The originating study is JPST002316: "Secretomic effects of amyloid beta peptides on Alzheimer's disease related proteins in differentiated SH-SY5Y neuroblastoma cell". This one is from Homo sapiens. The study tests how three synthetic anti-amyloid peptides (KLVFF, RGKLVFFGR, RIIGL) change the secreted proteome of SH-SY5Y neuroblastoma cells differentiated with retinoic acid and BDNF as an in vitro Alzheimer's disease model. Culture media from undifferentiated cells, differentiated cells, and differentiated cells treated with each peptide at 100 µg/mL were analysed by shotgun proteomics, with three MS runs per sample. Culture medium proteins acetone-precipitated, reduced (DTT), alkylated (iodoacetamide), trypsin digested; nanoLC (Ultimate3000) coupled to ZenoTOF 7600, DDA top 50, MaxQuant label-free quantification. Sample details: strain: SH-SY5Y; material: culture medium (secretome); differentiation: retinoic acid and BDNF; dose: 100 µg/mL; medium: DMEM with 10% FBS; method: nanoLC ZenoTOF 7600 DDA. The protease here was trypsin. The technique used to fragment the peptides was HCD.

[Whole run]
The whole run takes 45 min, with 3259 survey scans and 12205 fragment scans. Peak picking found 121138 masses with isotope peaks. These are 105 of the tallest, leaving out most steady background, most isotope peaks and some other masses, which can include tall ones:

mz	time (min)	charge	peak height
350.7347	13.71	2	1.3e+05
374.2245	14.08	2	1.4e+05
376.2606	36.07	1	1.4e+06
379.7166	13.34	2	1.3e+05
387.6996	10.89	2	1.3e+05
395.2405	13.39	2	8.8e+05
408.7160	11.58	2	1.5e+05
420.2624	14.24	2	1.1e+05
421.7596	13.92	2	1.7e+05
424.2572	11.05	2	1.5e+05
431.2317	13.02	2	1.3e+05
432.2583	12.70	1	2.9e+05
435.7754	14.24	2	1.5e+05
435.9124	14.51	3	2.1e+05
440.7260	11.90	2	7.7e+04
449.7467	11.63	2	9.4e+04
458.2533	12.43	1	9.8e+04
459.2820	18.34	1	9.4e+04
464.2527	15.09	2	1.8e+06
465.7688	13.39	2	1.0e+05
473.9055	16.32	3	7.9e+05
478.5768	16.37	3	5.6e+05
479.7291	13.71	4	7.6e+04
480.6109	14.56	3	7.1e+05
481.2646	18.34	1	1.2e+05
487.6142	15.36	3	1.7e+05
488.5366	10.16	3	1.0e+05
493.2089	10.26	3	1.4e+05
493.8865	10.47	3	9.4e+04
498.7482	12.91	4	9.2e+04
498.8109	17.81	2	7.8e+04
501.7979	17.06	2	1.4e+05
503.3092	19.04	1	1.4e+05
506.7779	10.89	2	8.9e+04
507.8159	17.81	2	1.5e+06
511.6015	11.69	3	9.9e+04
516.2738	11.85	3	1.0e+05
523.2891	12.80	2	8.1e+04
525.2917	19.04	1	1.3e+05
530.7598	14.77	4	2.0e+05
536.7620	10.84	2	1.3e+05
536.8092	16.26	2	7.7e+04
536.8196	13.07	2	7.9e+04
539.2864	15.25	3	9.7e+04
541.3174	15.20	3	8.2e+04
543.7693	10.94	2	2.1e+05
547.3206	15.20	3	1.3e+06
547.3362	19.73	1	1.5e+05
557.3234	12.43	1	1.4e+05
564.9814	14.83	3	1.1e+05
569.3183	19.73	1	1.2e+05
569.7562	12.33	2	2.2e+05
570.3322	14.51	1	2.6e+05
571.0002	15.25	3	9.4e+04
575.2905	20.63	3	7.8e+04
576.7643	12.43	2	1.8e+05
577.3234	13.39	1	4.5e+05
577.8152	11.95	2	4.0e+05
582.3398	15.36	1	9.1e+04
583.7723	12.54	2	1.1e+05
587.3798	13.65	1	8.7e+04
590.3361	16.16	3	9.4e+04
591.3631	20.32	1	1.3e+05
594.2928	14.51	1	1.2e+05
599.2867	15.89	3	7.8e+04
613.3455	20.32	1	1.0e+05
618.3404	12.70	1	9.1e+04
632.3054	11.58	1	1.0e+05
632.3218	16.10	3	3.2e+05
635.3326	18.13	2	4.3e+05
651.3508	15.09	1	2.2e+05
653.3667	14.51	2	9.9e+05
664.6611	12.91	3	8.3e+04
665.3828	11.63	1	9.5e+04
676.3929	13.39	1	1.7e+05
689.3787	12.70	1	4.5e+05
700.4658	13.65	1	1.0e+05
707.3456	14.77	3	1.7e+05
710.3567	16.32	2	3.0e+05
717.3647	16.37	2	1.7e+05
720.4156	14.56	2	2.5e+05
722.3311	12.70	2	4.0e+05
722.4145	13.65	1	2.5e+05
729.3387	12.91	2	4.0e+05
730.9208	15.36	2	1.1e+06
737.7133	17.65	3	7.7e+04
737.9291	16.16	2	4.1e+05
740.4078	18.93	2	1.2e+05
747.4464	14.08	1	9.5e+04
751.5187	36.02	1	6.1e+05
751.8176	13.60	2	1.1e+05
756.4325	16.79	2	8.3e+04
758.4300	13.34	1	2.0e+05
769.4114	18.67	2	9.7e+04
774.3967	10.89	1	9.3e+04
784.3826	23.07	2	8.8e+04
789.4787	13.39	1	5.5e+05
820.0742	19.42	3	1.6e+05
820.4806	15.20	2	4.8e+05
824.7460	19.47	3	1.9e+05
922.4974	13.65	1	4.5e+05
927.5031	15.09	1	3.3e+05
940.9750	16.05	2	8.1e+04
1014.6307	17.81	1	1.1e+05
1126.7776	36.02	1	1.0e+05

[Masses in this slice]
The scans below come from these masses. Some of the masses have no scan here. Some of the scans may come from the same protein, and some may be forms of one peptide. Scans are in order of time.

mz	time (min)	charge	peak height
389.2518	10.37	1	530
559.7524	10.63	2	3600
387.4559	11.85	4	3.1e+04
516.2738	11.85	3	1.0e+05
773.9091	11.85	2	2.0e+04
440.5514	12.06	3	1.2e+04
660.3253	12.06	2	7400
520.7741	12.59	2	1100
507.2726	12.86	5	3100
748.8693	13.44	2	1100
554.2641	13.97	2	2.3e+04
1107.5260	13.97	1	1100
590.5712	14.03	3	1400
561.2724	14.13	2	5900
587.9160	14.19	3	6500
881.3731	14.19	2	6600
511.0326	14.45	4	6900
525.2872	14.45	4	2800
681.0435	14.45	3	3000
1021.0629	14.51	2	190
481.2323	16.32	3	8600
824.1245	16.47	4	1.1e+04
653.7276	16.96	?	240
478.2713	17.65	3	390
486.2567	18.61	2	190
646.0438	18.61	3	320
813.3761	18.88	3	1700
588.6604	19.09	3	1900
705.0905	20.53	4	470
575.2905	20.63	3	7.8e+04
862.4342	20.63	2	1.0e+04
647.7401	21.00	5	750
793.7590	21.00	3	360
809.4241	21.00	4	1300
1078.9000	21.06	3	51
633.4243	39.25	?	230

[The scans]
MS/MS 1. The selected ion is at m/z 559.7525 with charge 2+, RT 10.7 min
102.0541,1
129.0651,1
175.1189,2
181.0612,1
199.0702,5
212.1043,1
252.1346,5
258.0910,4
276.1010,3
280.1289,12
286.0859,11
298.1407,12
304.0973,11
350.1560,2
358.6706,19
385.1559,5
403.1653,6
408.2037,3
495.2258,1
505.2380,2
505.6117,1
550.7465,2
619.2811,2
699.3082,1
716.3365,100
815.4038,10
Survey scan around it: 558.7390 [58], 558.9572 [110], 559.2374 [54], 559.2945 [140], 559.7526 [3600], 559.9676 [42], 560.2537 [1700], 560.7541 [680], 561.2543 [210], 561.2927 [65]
Plausible peptides:
- E(+14.02)C(+57.02)VPNSNER (90%)
Fragment ions:
- y1+, 175.1189
- y4+, 505.2380
- y5+, 619.2811
- y6+, 716.3365
- y6++, 358.6706
- y7+, 815.4038
- y7++, 408.2037
- b2+, 304.0973
- b3+, 403.1653
- y6-NH3+, 699.3082
- y6-NH3++, 350.1560
- b2-H2O+, 286.0859
- b3-H2O+, 385.1559
- a2+, 276.1010
- parent-H2O++, 550.7465
- internal-PN, 212.1043
- E immonium, 102.0541

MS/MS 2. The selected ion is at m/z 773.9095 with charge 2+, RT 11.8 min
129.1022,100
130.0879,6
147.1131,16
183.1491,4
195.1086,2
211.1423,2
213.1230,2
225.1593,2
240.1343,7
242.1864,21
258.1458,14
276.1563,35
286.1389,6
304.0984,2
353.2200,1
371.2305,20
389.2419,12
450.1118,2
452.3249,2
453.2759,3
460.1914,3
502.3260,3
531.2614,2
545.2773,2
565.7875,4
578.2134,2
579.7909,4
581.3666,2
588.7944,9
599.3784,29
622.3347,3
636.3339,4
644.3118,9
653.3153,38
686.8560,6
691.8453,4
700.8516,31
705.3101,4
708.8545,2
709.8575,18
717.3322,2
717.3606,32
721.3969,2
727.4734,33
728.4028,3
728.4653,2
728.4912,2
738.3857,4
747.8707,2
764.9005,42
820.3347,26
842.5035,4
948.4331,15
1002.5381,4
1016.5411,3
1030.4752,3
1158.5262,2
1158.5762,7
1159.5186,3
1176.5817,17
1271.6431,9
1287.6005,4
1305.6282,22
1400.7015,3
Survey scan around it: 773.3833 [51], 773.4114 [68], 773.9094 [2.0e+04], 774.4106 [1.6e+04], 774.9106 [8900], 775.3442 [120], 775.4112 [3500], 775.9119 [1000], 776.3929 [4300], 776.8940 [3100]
Plausible peptides:
- LKEC(+57.02)C(+57.02)EKPLLEK (99%)
Fragment ions:
- y1+, 147.1131
- y2+, 276.1563
- y3+, 389.2419
- y4+, 502.3260
- y5+, 599.3784
- y6+, 727.4734
- y8+, 1016.5411
- y9+, 1176.5817
- y9++, 588.7944
- y10+, 1305.6282
- y10++, 653.3153
- y11++, 717.3606
- b2+, 242.1864
- b3+, 371.2305
- b4+, 531.2614
- b6+, 820.3347
- b7+, 948.4331
- b9+, 1158.5762
- b9++, 579.7909
- b10+, 1271.6431
- b10++, 636.3339
- b11+, 1400.7015
- b11++, 700.8516
- y1-H2O+, 129.1022
- y1-NH3+, 130.0879
- y2-H2O+, 258.1458
- y5-H2O+, 581.3666
- y10-H2O+, 1287.6005
- y10-H2O++, 644.3118
- y11-NH3++, 708.8545
- b2-NH3+, 225.1593
- b3-H2O+, 353.2200
- b11-H2O++, 691.8453
- parent-H2O++, 764.9005
- internal-EC(+57.02)C(+57.02), 450.1118
- internal-KPLL, 452.3249
- internal-PLLE, 453.2759

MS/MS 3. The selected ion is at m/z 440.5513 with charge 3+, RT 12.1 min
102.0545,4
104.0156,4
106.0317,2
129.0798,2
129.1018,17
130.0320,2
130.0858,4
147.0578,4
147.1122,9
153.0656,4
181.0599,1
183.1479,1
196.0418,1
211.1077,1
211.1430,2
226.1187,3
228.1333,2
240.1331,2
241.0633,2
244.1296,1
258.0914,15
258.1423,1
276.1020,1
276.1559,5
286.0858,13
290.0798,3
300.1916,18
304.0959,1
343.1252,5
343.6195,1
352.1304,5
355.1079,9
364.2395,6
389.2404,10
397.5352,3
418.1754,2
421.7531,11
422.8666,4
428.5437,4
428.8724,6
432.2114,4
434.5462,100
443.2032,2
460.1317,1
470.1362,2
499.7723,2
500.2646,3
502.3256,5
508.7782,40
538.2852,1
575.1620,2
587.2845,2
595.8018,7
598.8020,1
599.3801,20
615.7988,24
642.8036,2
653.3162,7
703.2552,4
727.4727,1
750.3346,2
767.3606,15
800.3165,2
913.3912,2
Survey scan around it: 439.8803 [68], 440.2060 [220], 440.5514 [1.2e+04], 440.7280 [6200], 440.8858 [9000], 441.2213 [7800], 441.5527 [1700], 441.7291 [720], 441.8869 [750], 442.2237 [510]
Relative to scan 2, the neutral mass is about 227.17 Da lighter. Shared peaks include that scan's y1+, y2+, y3+, y4+, y5+ and y6+. Shifted by that mass: scan 2's b4+ to 304.0959 (b2+ here).
Plausible peptides:
- EC(+71.04)C(+57.02)EKPLLEK (90%)
Fragment ions:
- y1+, 147.1122
- y2+, 276.1559
- y3+, 389.2404
- y4+, 502.3256
- y5+, 599.3801
- y5++, 300.1916
- y6+, 727.4727
- y6++, 364.2395
- y8++, 508.7782
- y9++, 595.8018
- y9+++, 397.5352
- b2+, 304.0959
- y1-H2O+, 129.1018
- y1-NH3+, 130.0858
- y2-H2O+, 258.1423
- y8-H2O++, 499.7723
- y8-NH3++, 500.2646
- y9-NH3++, 587.2845
- b2-H2O+, 286.0858
- b4-H2O+, 575.1620
- b5-H2O+, 703.2552
- b5-H2O++, 352.1304
- b6-H2O+, 800.3165
- b7-H2O+, 913.3912
- a1+, 102.0545
- a2+, 276.1020
- parent-H2O+++, 434.5462
- internal-PL-CO, 183.1479
- internal-PL, 211.1430
- internal-C(+57.02)E, 290.0798
- internal-C(+57.02)EK, 418.1754

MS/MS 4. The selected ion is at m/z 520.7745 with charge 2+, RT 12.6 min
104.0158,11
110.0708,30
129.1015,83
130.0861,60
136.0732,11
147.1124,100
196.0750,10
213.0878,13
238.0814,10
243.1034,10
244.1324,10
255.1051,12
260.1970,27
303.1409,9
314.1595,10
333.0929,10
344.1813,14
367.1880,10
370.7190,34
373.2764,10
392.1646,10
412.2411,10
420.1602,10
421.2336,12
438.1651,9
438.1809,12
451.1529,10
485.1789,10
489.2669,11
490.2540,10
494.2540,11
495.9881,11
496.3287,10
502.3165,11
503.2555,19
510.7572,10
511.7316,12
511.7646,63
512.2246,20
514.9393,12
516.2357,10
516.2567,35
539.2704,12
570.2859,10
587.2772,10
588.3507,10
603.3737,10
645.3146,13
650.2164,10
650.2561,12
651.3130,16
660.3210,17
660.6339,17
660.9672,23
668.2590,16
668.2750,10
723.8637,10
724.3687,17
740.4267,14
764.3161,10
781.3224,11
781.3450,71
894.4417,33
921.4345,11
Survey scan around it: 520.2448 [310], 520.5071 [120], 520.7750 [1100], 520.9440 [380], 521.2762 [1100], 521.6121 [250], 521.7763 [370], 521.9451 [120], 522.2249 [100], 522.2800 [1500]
Plausible peptides:
- (+27.99)-GNTHTEILK (70%)
- GNT(+27.99)HTEILK (15%)
- anything else (15%)
Fragment ions (best match):
- y1+, 147.1124
- y2+, 260.1970
- y3+, 373.2764
- y4+, 502.3165
- y5+, 603.3737
- y6+, 740.4267
- y6++, 370.7190
- b4+, 438.1809
- b6+, 668.2590
- b7+, 781.3450
- b8+, 894.4417
- y1-H2O+, 129.1015
- y1-NH3+, 130.0861
- y7-H2O++, 412.2411
- b4-H2O+, 420.1602
- b6-H2O+, 650.2561
- b7-NH3+, 764.3161
- parent-H2O++, 511.7646
- internal-TEI, 344.1813
- H immonium, 110.0708

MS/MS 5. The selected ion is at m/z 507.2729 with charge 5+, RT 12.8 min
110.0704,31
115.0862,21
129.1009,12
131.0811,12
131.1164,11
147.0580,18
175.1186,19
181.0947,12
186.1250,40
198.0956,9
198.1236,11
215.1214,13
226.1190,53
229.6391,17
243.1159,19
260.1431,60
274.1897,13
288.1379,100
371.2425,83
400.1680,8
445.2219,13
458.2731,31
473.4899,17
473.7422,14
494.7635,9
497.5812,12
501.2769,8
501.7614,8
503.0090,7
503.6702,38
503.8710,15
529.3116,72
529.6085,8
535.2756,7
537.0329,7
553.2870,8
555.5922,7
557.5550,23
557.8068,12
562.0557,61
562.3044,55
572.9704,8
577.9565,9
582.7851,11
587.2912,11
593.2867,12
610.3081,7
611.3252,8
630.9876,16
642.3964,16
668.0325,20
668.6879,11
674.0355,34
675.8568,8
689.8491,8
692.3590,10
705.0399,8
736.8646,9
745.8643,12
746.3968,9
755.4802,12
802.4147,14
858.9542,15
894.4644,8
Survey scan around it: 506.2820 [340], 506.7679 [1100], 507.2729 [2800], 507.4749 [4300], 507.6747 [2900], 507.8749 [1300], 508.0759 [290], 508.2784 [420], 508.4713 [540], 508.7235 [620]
Plausible peptides: no confident match

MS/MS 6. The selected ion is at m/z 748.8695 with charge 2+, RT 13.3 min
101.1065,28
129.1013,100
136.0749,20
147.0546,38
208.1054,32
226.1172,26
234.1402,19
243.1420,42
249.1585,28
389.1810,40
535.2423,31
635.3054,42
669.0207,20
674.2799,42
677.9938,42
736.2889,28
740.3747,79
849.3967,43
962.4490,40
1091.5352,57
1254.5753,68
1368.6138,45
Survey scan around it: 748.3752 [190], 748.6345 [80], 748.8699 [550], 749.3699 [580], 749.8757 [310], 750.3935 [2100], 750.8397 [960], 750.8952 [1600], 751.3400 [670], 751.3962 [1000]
Plausible peptides: not identified

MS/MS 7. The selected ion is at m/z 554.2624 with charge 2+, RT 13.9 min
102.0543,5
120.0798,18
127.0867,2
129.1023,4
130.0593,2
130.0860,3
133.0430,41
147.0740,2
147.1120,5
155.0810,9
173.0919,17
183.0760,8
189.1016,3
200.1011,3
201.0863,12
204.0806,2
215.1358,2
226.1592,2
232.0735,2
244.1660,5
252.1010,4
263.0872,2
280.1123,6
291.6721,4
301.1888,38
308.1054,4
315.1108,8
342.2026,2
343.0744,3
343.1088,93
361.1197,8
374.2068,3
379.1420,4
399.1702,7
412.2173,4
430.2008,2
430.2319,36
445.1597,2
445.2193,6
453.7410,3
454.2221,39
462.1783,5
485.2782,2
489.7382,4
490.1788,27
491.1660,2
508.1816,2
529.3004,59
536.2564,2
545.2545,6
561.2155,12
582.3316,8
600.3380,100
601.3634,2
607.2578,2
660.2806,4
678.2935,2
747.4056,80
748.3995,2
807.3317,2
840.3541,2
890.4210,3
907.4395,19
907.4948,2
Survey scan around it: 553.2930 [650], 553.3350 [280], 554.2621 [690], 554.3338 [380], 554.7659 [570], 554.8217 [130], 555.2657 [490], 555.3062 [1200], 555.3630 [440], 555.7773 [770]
Plausible peptides:
- EAC(+57.02)FAVEGPK (99%)
Fragment ions:
- y1+, 147.1120
- y2+, 244.1660
- y3+, 301.1888
- y4+, 430.2319
- y5+, 529.3004
- y6+, 600.3380
- y7+, 747.4056
- y7++, 374.2068
- y8+, 907.4395
- y8++, 454.2221
- y9++, 489.7382
- b2+, 201.0863
- b3+, 361.1197
- b4+, 508.1816
- b6+, 678.2935
- b7+, 807.3317
- y1-H2O+, 129.1023
- y1-NH3+, 130.0860
- y4-H2O+, 412.2173
- y6-H2O+, 582.3316
- y8-NH3+, 890.4210
- y8-H2O++, 445.2193
- b2-H2O+, 183.0760
- b3-H2O+, 343.1088
- b4-H2O+, 490.1788
- b5-H2O+, 561.2155
- b6-H2O+, 660.2806
- a1+, 102.0543
- a2+, 173.0919
- parent-H2O++, 545.2545
- internal-GP-CO, 127.0867
- internal-GP, 155.0810
- internal-AC(+57.02)-CO, 204.0806
- internal-AC(+57.02), 232.0735
- internal-C(+57.02)F-CO, 280.1123
- internal-C(+57.02)F, 308.1054
- internal-AC(+57.02)F, 379.1420
- F immonium, 120.0798
- C(cam) immonium, 133.0430

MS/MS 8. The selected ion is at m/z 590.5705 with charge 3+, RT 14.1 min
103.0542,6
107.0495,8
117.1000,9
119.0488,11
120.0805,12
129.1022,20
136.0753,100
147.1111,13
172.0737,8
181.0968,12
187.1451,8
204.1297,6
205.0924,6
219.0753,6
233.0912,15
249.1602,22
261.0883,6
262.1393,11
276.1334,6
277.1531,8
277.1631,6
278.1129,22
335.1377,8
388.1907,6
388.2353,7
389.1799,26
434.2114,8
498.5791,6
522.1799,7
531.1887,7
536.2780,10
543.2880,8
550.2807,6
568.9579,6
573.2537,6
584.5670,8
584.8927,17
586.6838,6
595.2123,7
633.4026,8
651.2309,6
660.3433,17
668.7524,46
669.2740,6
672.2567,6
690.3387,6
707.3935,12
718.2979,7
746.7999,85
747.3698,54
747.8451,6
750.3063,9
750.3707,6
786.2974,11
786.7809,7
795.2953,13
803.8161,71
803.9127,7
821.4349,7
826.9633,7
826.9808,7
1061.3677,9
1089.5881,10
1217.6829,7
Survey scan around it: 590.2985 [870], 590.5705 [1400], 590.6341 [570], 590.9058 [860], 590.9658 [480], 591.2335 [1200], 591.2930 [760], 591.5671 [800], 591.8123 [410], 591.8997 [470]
Plausible peptides:
- YNGVFQEC(+57.02)C(+57.02)QAEDK + a sodium ion in place of a proton (+21.982 Da) (site open) (90%)
Fragment ions:
- y1+, 147.1111
- y2+, 262.1393
- y6+, 750.3063
- y8+, 1061.3677
- y8++, 531.1887
- y9++, 595.2123
- y10++, 668.7524
- y12++, 746.7999
- y13++, 803.8161
- b2+, 278.1129
- b3+, 335.1377
- b4+, 434.2114
- y1-H2O+, 129.1022
- y5-NH3+, 573.2537
- y8-H2O++, 522.1799
- y13-NH3++, 795.2953
- b2-NH3+, 261.0883
- parent-H2O+++, 584.5670
- parent-NH3+++, 584.8927
- internal-NG, 172.0737
- internal-FQ, 276.1334
- F immonium, 120.0805
- Y immonium, 136.0753

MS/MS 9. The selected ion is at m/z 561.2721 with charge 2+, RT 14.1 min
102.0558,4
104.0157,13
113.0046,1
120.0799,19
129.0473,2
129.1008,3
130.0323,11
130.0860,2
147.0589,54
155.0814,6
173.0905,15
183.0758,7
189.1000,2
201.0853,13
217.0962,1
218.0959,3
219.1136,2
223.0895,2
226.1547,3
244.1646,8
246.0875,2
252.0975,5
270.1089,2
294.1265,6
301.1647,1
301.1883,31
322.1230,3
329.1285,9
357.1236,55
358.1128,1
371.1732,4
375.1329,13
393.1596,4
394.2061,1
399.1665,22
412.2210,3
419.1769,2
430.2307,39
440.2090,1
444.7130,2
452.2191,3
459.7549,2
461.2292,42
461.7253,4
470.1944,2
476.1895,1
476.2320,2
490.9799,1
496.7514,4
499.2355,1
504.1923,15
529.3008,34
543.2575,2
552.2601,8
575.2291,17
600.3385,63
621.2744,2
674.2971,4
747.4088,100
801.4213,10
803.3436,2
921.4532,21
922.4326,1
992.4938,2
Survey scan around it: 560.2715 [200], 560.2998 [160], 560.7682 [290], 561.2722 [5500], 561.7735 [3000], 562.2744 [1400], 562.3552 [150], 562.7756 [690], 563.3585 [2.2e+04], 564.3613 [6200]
Compared with scan 7, this peptide measures about 14.02 Da heavier. Shared peaks include that scan's b2+, y2+, y3+, y4+, y5+, y6+ and y7+. Shifted by that mass, divided by the ion's charge: that scan's b3+ to 375.1329, y8+ to 921.4532, y8++ to 461.2292, y9++ to 496.7514.
Plausible peptides:
- EAC(+71.04)FAVEGPK (90%)
Fragment ions:
- y2+, 244.1646
- y3+, 301.1883
- y4+, 430.2307
- y5+, 529.3008
- y6+, 600.3385
- y7+, 747.4088
- y8+, 921.4532
- y8++, 461.2292
- y9+, 992.4938
- y9++, 496.7514
- b2+, 201.0853
- b3+, 375.1329
- y1-NH3+, 130.0860
- y2-H2O+, 226.1547
- y4-H2O+, 412.2210
- y8-H2O++, 452.2191
- b2-H2O+, 183.0758
- b3-H2O+, 357.1236
- b4-H2O+, 504.1923
- b5-H2O+, 575.2291
- b6-H2O+, 674.2971
- b7-H2O+, 803.3436
- a1+, 102.0558
- a2+, 173.0905
- parent-H2O++, 552.2601
- internal-GP, 155.0814
- internal-FA, 219.1136
- internal-C(+71.04)F-CO, 294.1265
- internal-C(+71.04)F, 322.1230
- internal-AC(+71.04)F, 393.1596
- F immonium, 120.0799

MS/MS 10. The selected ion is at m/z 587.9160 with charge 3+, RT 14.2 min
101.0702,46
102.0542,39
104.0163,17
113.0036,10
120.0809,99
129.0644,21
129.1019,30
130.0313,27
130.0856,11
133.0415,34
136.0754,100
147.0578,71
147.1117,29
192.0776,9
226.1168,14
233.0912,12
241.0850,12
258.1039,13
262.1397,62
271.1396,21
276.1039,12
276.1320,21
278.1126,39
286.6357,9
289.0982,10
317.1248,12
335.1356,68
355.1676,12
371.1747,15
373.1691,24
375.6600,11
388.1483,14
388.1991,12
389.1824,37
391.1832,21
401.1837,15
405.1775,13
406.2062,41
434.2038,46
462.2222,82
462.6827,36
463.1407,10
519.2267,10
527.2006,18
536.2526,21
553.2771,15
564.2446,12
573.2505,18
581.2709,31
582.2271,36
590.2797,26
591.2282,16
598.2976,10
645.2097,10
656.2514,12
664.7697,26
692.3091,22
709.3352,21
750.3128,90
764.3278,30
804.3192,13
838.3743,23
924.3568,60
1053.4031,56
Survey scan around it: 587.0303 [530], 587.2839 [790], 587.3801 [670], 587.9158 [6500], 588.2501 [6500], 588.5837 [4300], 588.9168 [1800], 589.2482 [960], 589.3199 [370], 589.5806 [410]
Compared with scan 8, this peptide measures about 7.96 Da lighter. Shared peaks include that scan's b2+, b3+, b4+, y1+, y2+ and y6+. Moved by the same mass, divided by the ion's charge: that scan's y8+ to 1053.4031, y8++ to 527.2006, y9++ to 591.2282, y10++ to 664.7697.
Plausible peptides:
- YNGVFQEC(+71.04)C(+57.02)QAEDK (90%)
Fragment ions:
- y1+, 147.1117
- y2+, 262.1397
- y3+, 391.1832
- y4+, 462.2222
- y5+, 590.2797
- y6+, 750.3128
- y6++, 375.6600
- y7+, 924.3568
- y7++, 462.6827
- y8+, 1053.4031
- y8++, 527.2006
- y9++, 591.2282
- y10++, 664.7697
- b2+, 278.1126
- b3+, 335.1356
- b4+, 434.2038
- b5+, 581.2709
- b6+, 709.3352
- b7+, 838.3743
- y1-H2O+, 129.1019
- y1-NH3+, 130.0856
- y3-H2O+, 373.1691
- y5-NH3+, 573.2505
- y5-H2O++, 286.6357
- y10-NH3++, 656.2514
- b3-H2O+, 317.1248
- b5-NH3+, 564.2446
- b6-NH3+, 692.3091
- a4+, 406.2062
- a5+, 553.2771
- parent-NH3+++, 582.2271
- internal-NGV, 271.1396
- internal-C(+57.02)Q, 289.0982
- internal-FQE, 405.1775
- internal-C(+71.04)C(+57.02)Q, 463.1407
- Q immonium, 101.0702
- E immonium, 102.0542
- F immonium, 120.0809
- C(cam) immonium, 133.0415
- Y immonium, 136.0754

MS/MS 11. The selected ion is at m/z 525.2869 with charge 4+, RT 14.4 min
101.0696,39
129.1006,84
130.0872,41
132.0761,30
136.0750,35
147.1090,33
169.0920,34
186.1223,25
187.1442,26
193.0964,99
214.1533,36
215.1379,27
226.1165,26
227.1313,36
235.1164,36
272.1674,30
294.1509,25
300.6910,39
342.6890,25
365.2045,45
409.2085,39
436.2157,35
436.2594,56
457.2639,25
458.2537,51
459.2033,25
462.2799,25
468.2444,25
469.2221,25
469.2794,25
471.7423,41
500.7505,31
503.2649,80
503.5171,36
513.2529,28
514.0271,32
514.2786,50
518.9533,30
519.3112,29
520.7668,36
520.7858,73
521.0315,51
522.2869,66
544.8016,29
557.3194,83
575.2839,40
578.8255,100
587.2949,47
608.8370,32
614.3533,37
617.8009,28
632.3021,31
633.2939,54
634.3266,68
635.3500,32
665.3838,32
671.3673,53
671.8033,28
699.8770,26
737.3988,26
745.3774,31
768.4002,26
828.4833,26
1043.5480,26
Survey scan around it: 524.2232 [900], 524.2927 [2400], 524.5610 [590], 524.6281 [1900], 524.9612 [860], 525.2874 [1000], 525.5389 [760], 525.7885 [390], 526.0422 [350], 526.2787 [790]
Plausible peptides:
- GYKHTLNQID(+57.02)SVKVWPR (80%)
- GYKHTLNQIDSVK(+57.02)VWPR (10%)
Fragment ions (best match):
- y2+, 272.1674
- y3+, 458.2537
- y4+, 557.3194
- y7++, 436.2594
- y8+, 1043.5480
- y8++, 522.2869
- y9++, 578.8255
- y11++, 699.8770
- b5+, 587.2949
- b5++, 294.1509
- b8++, 471.7423
- b4-H2O+, 468.2444
- b4-NH3+, 469.2221
- b4-NH3++, 235.1164
- a2+, 193.0964
- parent-H2O++++, 520.7858
- parent-NH3++++, 521.0315
- internal-LNQI, 469.2794
- Q immonium, 101.0696
- Y immonium, 136.0750

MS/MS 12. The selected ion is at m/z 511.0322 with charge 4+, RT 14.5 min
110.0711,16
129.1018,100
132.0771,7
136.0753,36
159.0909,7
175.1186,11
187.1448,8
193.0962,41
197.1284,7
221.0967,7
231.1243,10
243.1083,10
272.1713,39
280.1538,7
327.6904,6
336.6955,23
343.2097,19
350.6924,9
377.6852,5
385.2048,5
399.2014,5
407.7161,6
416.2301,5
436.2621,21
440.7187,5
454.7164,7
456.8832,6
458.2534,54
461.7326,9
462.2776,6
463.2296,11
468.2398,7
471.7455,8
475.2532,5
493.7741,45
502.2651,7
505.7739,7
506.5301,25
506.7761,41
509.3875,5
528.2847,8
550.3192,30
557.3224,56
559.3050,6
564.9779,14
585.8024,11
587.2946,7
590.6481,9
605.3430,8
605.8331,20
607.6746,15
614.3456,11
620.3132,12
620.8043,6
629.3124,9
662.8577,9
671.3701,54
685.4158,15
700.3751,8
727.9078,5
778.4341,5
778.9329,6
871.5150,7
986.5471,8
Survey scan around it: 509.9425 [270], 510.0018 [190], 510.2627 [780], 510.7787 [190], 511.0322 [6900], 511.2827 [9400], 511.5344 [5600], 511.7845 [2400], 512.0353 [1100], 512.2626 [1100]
Plausible peptides:
- GYKHTLNQIDSVKVWPR (99%)
Fragment ions:
- y1+, 175.1186
- y2+, 272.1713
- y3+, 458.2534
- y4+, 557.3224
- y5+, 685.4158
- y5++, 343.2097
- y7+, 871.5150
- y7++, 436.2621
- y8+, 986.5471
- y8++, 493.7741
- y9++, 550.3192
- y10++, 614.3456
- y11++, 671.3701
- y12++, 727.9078
- y13++, 778.4341
- y14+++, 564.9779
- y15+++, 607.6746
- b5+, 587.2946
- b6+, 700.3751
- b6++, 350.6924
- b7++, 407.7161
- b8++, 471.7455
- b9++, 528.2847
- b10++, 585.8024
- b11++, 629.3124
- b15+++, 590.6481
- y10-H2O++, 605.3430
- y10-NH3++, 605.8331
- y11-NH3++, 662.8577
- b4-H2O+, 468.2398
- b7-NH3++, 399.2014
- b8-NH3++, 463.2296
- b11-H2O++, 620.3132
- b11-NH3++, 620.8043
- a2+, 193.0962
- parent-H2O++++, 506.5301
- parent-NH3++++, 506.7761
- internal-NQ, 243.1083
- H immonium, 110.0711
- Y immonium, 136.0753
- W immonium, 159.0909
- y13++ 13C, 778.9329

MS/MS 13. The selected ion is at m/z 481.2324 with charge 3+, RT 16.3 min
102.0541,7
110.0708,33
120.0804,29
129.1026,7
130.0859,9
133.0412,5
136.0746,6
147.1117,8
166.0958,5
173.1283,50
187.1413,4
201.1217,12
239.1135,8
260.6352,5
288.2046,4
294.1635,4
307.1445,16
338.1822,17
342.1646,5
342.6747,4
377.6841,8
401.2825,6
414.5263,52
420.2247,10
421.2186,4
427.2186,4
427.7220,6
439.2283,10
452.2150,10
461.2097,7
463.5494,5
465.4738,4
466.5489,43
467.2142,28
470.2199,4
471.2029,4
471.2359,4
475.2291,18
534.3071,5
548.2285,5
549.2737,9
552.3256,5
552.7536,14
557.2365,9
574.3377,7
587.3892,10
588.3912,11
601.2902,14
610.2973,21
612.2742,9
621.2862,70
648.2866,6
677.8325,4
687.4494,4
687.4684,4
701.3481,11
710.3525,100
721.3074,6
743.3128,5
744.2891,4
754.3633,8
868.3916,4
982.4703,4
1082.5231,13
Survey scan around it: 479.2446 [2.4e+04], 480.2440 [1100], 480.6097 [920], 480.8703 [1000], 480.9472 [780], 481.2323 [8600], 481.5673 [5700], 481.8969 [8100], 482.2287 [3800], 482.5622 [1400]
Plausible peptides:
- SLHTLFGDELC(+57.02)K and a sodium ion in place of a proton (+21.982 Da), position not fixed by the fragments (90%)
Fragment ions:
- y1+, 147.1117
- y2+, 307.1445
- y3+, 420.2247
- y4+, 549.2737
- y6+, 743.3128
- y9++, 552.7536
- y10++, 621.2862
- y10+++, 414.5263
- y11++, 677.8325
- b2+, 201.1217
- b3+, 338.1822
- b4+, 439.2283
- b11++, 648.2866
- y1-H2O+, 129.1026
- y1-NH3+, 130.0859
- y10-H2O++, 612.2742
- b4-H2O+, 421.2186
- b5-H2O+, 534.3071
- a2+, 173.1283
- parent-H2O+++, 475.2291
- internal-HT, 239.1135
- E immonium, 102.0541
- H immonium, 110.0708
- F immonium, 120.0804
- C(cam) immonium, 133.0412

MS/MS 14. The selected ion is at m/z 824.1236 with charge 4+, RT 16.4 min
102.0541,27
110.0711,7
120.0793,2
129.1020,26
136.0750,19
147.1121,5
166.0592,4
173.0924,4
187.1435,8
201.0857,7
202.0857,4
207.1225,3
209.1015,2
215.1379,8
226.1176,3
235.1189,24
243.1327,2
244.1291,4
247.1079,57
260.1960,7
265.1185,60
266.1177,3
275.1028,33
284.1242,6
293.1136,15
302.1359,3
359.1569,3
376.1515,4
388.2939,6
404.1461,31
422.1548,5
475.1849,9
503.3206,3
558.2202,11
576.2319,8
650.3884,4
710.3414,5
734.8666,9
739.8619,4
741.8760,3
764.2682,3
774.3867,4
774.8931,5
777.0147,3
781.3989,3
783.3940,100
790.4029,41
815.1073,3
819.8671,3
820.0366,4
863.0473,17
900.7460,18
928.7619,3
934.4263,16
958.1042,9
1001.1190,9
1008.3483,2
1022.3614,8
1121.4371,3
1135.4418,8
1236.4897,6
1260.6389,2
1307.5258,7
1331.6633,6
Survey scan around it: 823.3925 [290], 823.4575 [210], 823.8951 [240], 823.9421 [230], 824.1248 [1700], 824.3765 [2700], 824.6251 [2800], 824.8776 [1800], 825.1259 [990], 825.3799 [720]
Plausible peptides:
- EYEATLE(+14.02)EC(+57.02)C(+57.02)AKDDPHAC(+57.02)YSTVFDKLK (30%)
- EYEATLEE(+14.02)C(+57.02)C(+57.02)AKDDPHAC(+57.02)YSTVFDKLK (30%)
- EYEATLEEC(+57.02)C(+57.02)AKD(+14.02)DPHAC(+57.02)YSTVFDKLK (10%)
- EYEATLEEC(+57.02)C(+57.02)AKDD(+14.02)PHAC(+57.02)YSTVFDKLK (10%)
- anything else (20%)
Fragment ions (best match):
- y1+, 147.1121
- y2+, 260.1960
- y3+, 388.2939
- y4+, 503.3206
- y5+, 650.3884
- y10+, 1260.6389
- y11+, 1331.6633
- y12++, 734.8666
- y13++, 783.3940
- y21+++, 863.0473
- y22+++, 900.7460
- y23+++, 934.4263
- y24+++, 958.1042
- y25+++, 1001.1190
- b2+, 293.1136
- b3+, 422.1548
- y1-H2O+, 129.1020
- y13-H2O++, 774.3867
- b2-H2O+, 275.1028
- b3-H2O+, 404.1461
- b4-H2O+, 475.1849
- b5-H2O+, 576.2319
- b9-H2O+, 1121.4371
- a1+, 102.0541
- a2+, 265.1185
- parent-NH3++++, 819.8671
- internal-AT, 173.0924
- internal-TL-CO, 187.1435
- internal-EA, 201.0857
- internal-PH-CO, 207.1225
- internal-HA, 209.1015
- internal-TL, 215.1379
- internal-PH, 235.1189
- internal-KD, 244.1291
- internal-EAT-H2O, 284.1242
- internal-EAT, 302.1359
- internal-KDD, 359.1569
- H immonium, 110.0711
- F immonium, 120.0793
- Y immonium, 136.0750
- y13-H2O++ 13C, 774.8931

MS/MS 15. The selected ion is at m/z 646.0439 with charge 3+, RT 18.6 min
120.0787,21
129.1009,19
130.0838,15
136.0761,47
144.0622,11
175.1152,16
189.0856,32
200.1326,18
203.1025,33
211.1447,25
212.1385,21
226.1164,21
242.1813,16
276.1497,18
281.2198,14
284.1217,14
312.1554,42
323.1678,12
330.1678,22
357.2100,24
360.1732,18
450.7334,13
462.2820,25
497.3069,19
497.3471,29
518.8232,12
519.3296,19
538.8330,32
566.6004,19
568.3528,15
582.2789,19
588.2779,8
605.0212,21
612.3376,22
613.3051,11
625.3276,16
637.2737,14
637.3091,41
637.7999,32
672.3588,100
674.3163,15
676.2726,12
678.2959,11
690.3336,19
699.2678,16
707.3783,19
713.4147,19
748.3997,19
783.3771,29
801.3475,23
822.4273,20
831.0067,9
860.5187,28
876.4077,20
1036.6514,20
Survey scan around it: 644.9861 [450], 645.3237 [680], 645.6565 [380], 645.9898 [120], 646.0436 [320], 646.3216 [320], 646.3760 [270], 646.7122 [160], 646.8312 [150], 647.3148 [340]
Plausible peptides:
- KDT(+27.99)VIKPLLVEPEGLEK (30%)
- anything else (70%)
Fragment ions:
- y2+, 276.1497
- y6+, 672.3588
- y8++, 450.7334
- y11++, 612.3376
- b6+, 713.4147
- b6++, 357.2100
- b8++, 462.2820
- b9+, 1036.6514
- b9++, 518.8232
- b10++, 568.3528
- y1-H2O+, 129.1009
- y1-NH3+, 130.0838
- y7-H2O+, 783.3771
- b2-H2O+, 226.1164
- internal-PEG, 284.1217

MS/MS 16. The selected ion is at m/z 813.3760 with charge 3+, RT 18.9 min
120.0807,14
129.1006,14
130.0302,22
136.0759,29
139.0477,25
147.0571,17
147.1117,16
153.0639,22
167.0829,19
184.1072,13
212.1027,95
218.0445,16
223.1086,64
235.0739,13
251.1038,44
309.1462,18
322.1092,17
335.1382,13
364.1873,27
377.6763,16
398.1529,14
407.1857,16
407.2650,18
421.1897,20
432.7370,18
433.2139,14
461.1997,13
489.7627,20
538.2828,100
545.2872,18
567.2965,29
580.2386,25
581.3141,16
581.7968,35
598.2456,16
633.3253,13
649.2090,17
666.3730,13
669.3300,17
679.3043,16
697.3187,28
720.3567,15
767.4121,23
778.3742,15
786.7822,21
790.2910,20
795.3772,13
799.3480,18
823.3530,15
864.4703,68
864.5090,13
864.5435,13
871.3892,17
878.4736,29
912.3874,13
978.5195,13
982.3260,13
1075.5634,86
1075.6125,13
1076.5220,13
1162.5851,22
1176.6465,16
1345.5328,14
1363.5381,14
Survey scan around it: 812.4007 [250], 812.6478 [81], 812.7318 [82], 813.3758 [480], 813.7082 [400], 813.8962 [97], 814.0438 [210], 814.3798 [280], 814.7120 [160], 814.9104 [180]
Plausible peptides:
- SYLSM(+15.99)VGSC(+57.02)C(+71.04)TSPNPTVC(+57.02)FLK (70%)
- anything else (30%)
Fragment ions:
- y1+, 147.1117
- y3+, 407.2650
- y4+, 567.2965
- y5+, 666.3730
- y6+, 767.4121
- y7+, 864.4703
- y7++, 432.7370
- y8+, 978.5195
- y8++, 489.7627
- y9+, 1075.5634
- y9++, 538.2828
- y10+, 1162.5851
- y10++, 581.7968
- y13++, 799.3480
- y15++, 871.3892
- b2+, 251.1038
- b3+, 364.1873
- b5+, 598.2456
- b6+, 697.3187
- b12+, 1363.5381
- y1-H2O+, 129.1006
- b4-H2O+, 433.2139
- b5-H2O+, 580.2386
- b6-CH4SO+, 633.3253
- b6-H2O+, 679.3043
- b8-H2O+, 823.3530
- b12-H2O+, 1345.5328
- a2+, 223.1086
- a6+, 669.3300
- internal-PN-CO, 184.1072
- internal-PN, 212.1027
- internal-SM(+15.99), 235.0739
- internal-C(+57.02)FL, 421.1897
- F immonium, 120.0807
- Y immonium, 136.0759

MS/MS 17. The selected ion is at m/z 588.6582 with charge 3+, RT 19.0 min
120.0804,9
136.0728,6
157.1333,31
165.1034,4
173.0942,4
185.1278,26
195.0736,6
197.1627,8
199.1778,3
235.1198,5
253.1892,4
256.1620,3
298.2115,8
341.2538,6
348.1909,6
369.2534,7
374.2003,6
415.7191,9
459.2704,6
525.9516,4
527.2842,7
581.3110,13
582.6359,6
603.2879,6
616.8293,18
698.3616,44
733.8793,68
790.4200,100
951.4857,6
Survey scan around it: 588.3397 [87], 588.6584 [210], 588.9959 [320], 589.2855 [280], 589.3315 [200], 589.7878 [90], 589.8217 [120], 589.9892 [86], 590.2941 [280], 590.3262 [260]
Plausible peptides:
- ALLAYAFALAGNQERR (90%)
Fragment ions:
- y7++, 415.7191
- y10++, 581.3110
- y11++, 616.8293
- y12++, 698.3616
- y13++, 733.8793
- y14++, 790.4200
- y14+++, 527.2842
- b2+, 185.1278
- b3+, 298.2115
- b4+, 369.2534
- a2+, 157.1333
- a4+, 341.2538
- internal-LAY, 348.1909
- F immonium, 120.0804
- Y immonium, 136.0728

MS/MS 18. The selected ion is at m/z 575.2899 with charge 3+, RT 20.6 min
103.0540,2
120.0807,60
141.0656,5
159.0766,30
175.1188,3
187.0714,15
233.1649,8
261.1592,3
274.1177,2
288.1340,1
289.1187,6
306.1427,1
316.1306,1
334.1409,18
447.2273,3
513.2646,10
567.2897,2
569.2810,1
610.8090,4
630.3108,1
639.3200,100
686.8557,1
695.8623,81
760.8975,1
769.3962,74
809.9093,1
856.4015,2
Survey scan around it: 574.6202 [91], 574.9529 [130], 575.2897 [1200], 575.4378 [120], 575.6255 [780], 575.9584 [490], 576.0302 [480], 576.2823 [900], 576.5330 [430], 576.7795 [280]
Plausible peptides:
- DAFLGSFLYEYSRR (90%)
Fragment ions:
- y1+, 175.1188
- y8++, 567.2897
- y9++, 610.8090
- y10++, 639.3200
- y11++, 695.8623
- y12++, 769.3962
- y12+++, 513.2646
- b2+, 187.0714
- b3+, 334.1409
- b4+, 447.2273
- y6-NH3+, 856.4015
- y10-H2O++, 630.3108
- y11-H2O++, 686.8557
- b3-H2O+, 316.1306
- a2+, 159.0766
- a3+, 306.1427
- parent-H2O+++, 569.2810
- internal-FL-CO, 233.1649
- internal-FL, 261.1592
- F immonium, 120.0807

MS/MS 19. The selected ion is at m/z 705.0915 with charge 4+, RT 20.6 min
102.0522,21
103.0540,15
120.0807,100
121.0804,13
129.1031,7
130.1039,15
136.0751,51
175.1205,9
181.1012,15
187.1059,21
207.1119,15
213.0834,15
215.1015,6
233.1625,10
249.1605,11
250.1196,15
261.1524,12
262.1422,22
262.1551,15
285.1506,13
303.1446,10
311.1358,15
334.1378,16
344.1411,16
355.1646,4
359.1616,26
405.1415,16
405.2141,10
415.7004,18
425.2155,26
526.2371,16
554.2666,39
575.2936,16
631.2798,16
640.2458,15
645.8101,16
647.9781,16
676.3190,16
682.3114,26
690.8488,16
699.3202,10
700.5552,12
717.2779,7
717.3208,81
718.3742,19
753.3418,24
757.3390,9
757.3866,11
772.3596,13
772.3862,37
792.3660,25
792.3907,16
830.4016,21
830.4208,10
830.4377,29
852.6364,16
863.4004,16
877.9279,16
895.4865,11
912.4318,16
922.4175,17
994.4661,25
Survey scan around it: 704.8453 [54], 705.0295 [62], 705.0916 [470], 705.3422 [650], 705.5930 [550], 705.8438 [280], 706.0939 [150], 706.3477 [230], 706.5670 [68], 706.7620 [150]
Plausible peptides:
- DVC(+57.02)K(+14.02)NYQEAKDAFLGSFLYEYSR (60%)
- DVC(+57.02)KNYQE(+14.02)AKDAFLGSFLYEYSR (10%)
- D(+14.02)VC(+57.02)KNYQEAKDAFLGSFLYEYSR (10%)
- DVC(+57.02)KNYQEAKD(+14.02)AFLGSFLYEYSR (5%)
- anything else (15%)
Fragment ions (best match):
- y1+, 175.1205
- y2+, 262.1551
- y3+, 425.2155
- y4+, 554.2666
- y5+, 717.3208
- y5++, 359.1616
- y6+, 830.4016
- y6++, 415.7004
- b2+, 215.1015
- b5+, 631.2798
- b7+, 922.4175
- b8++, 526.2371
- b13++, 792.3660
- b17++, 994.4661
- y5-H2O+, 699.3202
- b4-H2O++, 250.1196
- b16-NH3++, 912.4318
- a2+, 187.1059
- internal-DAF, 334.1378
- internal-FLGS, 405.2141
- F immonium, 120.0807
- Y immonium, 136.0751

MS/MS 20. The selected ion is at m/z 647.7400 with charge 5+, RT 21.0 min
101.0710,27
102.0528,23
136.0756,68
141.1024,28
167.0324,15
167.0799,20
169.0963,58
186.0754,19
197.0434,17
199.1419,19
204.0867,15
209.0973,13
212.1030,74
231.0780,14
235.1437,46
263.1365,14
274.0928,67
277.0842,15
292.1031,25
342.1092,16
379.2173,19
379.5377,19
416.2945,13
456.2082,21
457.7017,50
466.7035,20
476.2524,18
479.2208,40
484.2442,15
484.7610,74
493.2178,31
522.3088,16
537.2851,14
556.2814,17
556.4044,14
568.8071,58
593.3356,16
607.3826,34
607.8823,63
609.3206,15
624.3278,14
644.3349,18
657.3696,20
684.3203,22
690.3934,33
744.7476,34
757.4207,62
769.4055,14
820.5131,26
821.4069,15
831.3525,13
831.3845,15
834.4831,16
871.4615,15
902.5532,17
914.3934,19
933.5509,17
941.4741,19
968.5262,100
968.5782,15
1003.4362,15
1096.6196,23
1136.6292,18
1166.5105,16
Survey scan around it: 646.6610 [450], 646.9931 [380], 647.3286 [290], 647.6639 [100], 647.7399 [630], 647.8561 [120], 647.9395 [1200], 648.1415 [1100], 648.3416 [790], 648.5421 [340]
Plausible peptides:
- APSAEVEM(+15.99)TAYVILAHVTAQPAPNPEDLKR (90%)
Fragment ions:
- y3+, 416.2945
- y6+, 757.4207
- y6++, 379.2173
- y7+, 871.4615
- y8+, 968.5262
- y8++, 484.7610
- y10++, 568.8071
- y10+++, 379.5377
- y18+++, 657.3696
- y19+++, 690.3934
- y20+++, 744.7476
- b2+, 169.0963
- b5+, 456.2082
- b7+, 684.3203
- b8+, 831.3525
- b10+, 1003.4362
- b11+, 1166.5105
- y8-NH3++, 476.2524
- y11-NH3++, 624.3278
- b9-H2O+, 914.3934
- b18-H2O++, 941.4741
- a2+, 141.1024
- parent-NH3^5, 644.3349
- internal-PN, 212.1030
- internal-EM(+15.99), 277.0842
- internal-PSAEV, 484.2442
- Q immonium, 101.0710
- Y immonium, 136.0756

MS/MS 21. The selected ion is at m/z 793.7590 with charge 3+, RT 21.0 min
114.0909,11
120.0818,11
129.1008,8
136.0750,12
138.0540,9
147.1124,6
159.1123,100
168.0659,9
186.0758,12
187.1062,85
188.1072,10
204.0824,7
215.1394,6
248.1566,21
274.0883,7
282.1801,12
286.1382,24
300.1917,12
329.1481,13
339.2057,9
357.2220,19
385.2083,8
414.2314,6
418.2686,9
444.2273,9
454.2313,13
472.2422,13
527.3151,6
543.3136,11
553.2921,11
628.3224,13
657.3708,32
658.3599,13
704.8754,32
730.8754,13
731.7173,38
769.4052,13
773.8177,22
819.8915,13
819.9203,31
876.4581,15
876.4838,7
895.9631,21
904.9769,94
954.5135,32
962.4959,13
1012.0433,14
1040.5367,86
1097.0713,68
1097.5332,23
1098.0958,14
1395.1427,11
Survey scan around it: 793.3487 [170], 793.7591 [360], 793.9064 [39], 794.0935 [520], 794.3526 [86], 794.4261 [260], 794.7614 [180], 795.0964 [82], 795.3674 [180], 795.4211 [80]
Plausible peptides:
- SVLGDVGITEVFSDRADLSGITK (99%)
Fragment ions:
- y1+, 147.1124
- y2+, 248.1566
- y4+, 418.2686
- y13++, 704.8754
- y14++, 769.4052
- y15++, 819.9203
- y16++, 876.4581
- y17++, 904.9769
- y18++, 954.5135
- y20++, 1040.5367
- y21++, 1097.0713
- y21+++, 731.7173
- b2+, 187.1062
- b3+, 300.1917
- b5+, 472.2422
- b7+, 628.3224
- y1-H2O+, 129.1008
- y17-H2O++, 895.9631
- b3-H2O+, 282.1801
- b4-H2O+, 339.2057
- b5-H2O+, 454.2313
- b6-H2O+, 553.2921
- a2+, 159.1123
- internal-IT, 215.1394
- internal-LGD, 286.1382
- internal-GDVG, 329.1481
- internal-VLGD, 385.2083
- F immonium, 120.0818
- b2+ 13C, 188.1072

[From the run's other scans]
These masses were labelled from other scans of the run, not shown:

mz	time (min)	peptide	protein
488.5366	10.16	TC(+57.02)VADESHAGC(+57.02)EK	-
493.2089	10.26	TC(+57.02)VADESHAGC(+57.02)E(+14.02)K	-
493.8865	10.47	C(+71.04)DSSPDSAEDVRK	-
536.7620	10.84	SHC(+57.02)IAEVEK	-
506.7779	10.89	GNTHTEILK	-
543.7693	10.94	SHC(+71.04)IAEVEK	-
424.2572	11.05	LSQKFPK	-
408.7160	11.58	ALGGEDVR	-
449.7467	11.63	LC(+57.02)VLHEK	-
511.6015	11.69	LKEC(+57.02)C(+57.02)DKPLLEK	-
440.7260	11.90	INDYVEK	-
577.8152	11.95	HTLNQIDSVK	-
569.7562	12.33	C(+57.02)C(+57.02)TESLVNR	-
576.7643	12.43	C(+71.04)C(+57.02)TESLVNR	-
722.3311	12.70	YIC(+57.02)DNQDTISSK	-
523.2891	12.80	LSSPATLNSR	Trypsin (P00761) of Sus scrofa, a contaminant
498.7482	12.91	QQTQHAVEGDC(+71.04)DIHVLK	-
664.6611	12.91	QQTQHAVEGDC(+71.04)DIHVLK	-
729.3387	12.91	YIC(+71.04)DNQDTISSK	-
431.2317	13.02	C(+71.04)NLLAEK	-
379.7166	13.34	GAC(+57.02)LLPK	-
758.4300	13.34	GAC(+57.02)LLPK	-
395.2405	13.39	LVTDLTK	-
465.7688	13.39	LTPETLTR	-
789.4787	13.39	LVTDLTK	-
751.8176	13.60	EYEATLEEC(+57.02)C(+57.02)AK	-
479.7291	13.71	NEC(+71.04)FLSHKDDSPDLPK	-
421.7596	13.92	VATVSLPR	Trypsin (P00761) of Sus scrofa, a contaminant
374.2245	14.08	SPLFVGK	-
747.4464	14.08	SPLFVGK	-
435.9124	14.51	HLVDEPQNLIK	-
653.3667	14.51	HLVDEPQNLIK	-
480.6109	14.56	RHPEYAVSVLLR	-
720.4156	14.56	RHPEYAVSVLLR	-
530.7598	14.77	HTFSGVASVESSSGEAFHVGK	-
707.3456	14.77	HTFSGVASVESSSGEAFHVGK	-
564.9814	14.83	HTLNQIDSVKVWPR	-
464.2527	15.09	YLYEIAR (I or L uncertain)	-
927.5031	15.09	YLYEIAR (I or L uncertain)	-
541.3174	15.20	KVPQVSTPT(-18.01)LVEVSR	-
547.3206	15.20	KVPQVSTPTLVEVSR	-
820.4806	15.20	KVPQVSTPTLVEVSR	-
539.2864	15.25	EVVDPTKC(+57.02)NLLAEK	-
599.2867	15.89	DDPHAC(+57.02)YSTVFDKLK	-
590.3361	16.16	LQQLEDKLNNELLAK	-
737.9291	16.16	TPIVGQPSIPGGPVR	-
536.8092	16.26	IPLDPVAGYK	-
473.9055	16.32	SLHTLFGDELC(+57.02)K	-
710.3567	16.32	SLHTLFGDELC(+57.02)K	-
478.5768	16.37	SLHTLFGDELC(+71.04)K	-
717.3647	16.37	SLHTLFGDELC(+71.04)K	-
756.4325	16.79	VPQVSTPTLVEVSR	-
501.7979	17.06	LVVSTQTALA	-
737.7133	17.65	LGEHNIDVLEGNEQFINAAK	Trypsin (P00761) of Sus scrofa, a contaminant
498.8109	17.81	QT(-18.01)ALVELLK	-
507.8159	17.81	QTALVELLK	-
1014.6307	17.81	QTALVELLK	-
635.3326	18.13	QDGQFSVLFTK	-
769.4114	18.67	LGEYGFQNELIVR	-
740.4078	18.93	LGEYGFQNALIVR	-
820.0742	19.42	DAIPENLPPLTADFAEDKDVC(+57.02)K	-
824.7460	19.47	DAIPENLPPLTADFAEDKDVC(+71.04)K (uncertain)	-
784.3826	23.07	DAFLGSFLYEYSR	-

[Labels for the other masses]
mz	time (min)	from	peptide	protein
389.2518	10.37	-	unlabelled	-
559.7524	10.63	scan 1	E(+14.02)C(+57.02)VPNSNER	-
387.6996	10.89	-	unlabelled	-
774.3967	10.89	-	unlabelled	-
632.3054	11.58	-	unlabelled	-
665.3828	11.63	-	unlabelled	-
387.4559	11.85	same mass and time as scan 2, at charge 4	LKEC(+57.02)C(+57.02)EKPLLEK	ALB
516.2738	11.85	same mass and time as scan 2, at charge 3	LKEC(+57.02)C(+57.02)EKPLLEK	ALB
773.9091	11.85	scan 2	LKEC(+57.02)C(+57.02)EKPLLEK	ALB
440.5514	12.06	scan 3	EC(+71.04)C(+57.02)EKPLLEK	ALB
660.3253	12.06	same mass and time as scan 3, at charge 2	EC(+71.04)C(+57.02)EKPLLEK	ALB
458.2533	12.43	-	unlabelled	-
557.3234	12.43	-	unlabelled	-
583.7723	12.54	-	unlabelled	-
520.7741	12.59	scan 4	(+27.99)-GNTHTEILK (site uncertain)	-
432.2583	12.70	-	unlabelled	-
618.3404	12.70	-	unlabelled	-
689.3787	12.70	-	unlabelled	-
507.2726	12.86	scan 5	unlabelled	-
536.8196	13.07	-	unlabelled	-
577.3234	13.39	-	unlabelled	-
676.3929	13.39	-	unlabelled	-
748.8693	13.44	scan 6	unlabelled	-
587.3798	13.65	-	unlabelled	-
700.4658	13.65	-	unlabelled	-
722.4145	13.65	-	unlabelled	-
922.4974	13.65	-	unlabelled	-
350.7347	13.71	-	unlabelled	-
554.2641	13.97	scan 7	EAC(+57.02)FAVEGPK	-
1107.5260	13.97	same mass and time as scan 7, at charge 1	EAC(+57.02)FAVEGPK	-
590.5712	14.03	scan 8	YNGVFQEC(+57.02)C(+57.02)QAEDK, carrying a sodium ion in place of a proton (+21.982 Da) at an undetermined site	-
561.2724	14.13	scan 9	EAC(+71.04)FAVEGPK	-
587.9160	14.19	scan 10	YNGVFQEC(+71.04)C(+57.02)QAEDK	-
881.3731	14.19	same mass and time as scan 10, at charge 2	YNGVFQEC(+71.04)C(+57.02)QAEDK	-
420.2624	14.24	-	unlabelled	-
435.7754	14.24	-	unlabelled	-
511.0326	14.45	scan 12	GYKHTLNQIDSVKVWPR	-
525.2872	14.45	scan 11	GYKHTLNQID(+57.02)SVKVWPR (site uncertain)	-
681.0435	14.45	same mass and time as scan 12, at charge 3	GYKHTLNQIDSVKVWPR	-
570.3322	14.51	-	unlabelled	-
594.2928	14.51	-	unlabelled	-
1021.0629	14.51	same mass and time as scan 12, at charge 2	GYKHTLNQIDSVKVWPR	-
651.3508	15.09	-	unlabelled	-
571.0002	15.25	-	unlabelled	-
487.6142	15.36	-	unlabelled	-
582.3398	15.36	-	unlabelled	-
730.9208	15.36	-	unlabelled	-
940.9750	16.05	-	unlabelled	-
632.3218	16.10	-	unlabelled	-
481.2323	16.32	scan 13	SLHTLFGDELC(+57.02)K, carrying a sodium ion in place of a proton (+21.982 Da) at an undetermined site	-
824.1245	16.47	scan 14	EYEATLE(+14.02)EC(+57.02)C(+57.02)AKDDPHAC(+57.02)YSTVFDKLK (only a guess)	-
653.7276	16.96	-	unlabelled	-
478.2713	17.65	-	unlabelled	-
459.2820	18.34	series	probably an ethoxylated polymer, one of a series with steps of C2H4O	-
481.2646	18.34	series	probably an ethoxylated polymer, one of a series with steps of C2H4O	-
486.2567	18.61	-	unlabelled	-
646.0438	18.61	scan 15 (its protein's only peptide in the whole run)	KDT(+27.99)VIKPLLVEPEGLEK (only a guess)	A2M, if the peptide is right (rests on one peptide)
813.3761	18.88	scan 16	SYLSM(+15.99)VGSC(+57.02)C(+71.04)TSPNPTVC(+57.02)FLK (uncertain)	-
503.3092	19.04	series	probably an ethoxylated polymer, one of a series with steps of C2H4O	-
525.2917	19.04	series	probably an ethoxylated polymer, one of a series with steps of C2H4O	-
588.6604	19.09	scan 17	ALLAYAFALAGNQERR	-
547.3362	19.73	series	probably an ethoxylated polymer, one of a series with steps of C2H4O	-
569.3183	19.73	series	probably an ethoxylated polymer, one of a series with steps of C2H4O	-
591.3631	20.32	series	probably an ethoxylated polymer, one of a series with steps of C2H4O	-
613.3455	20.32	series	probably an ethoxylated polymer, one of a series with steps of C2H4O	-
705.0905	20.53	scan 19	DVC(+57.02)K(+14.02)NYQEAKDAFLGSFLYEYSR (site uncertain)	-
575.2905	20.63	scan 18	DAFLGSFLYEYSRR	-
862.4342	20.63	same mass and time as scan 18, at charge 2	DAFLGSFLYEYSRR	-
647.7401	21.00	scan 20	APSAEVEM(+15.99)TAYVILAHVTAQPAPNPEDLKR	-
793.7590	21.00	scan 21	SVLGDVGITEVFSDRADLSGITK	-
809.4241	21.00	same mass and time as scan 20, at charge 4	APSAEVEM(+15.99)TAYVILAHVTAQPAPNPEDLKR	-
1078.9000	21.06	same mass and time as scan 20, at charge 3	APSAEVEM(+15.99)TAYVILAHVTAQPAPNPEDLKR	-
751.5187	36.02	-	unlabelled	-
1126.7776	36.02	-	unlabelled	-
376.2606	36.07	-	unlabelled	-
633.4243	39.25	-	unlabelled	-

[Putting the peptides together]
- Scans 2 and 3: 2 peptides of Albumin (ALB, P02768). These scans cover residues 299-310 of its 609 residues.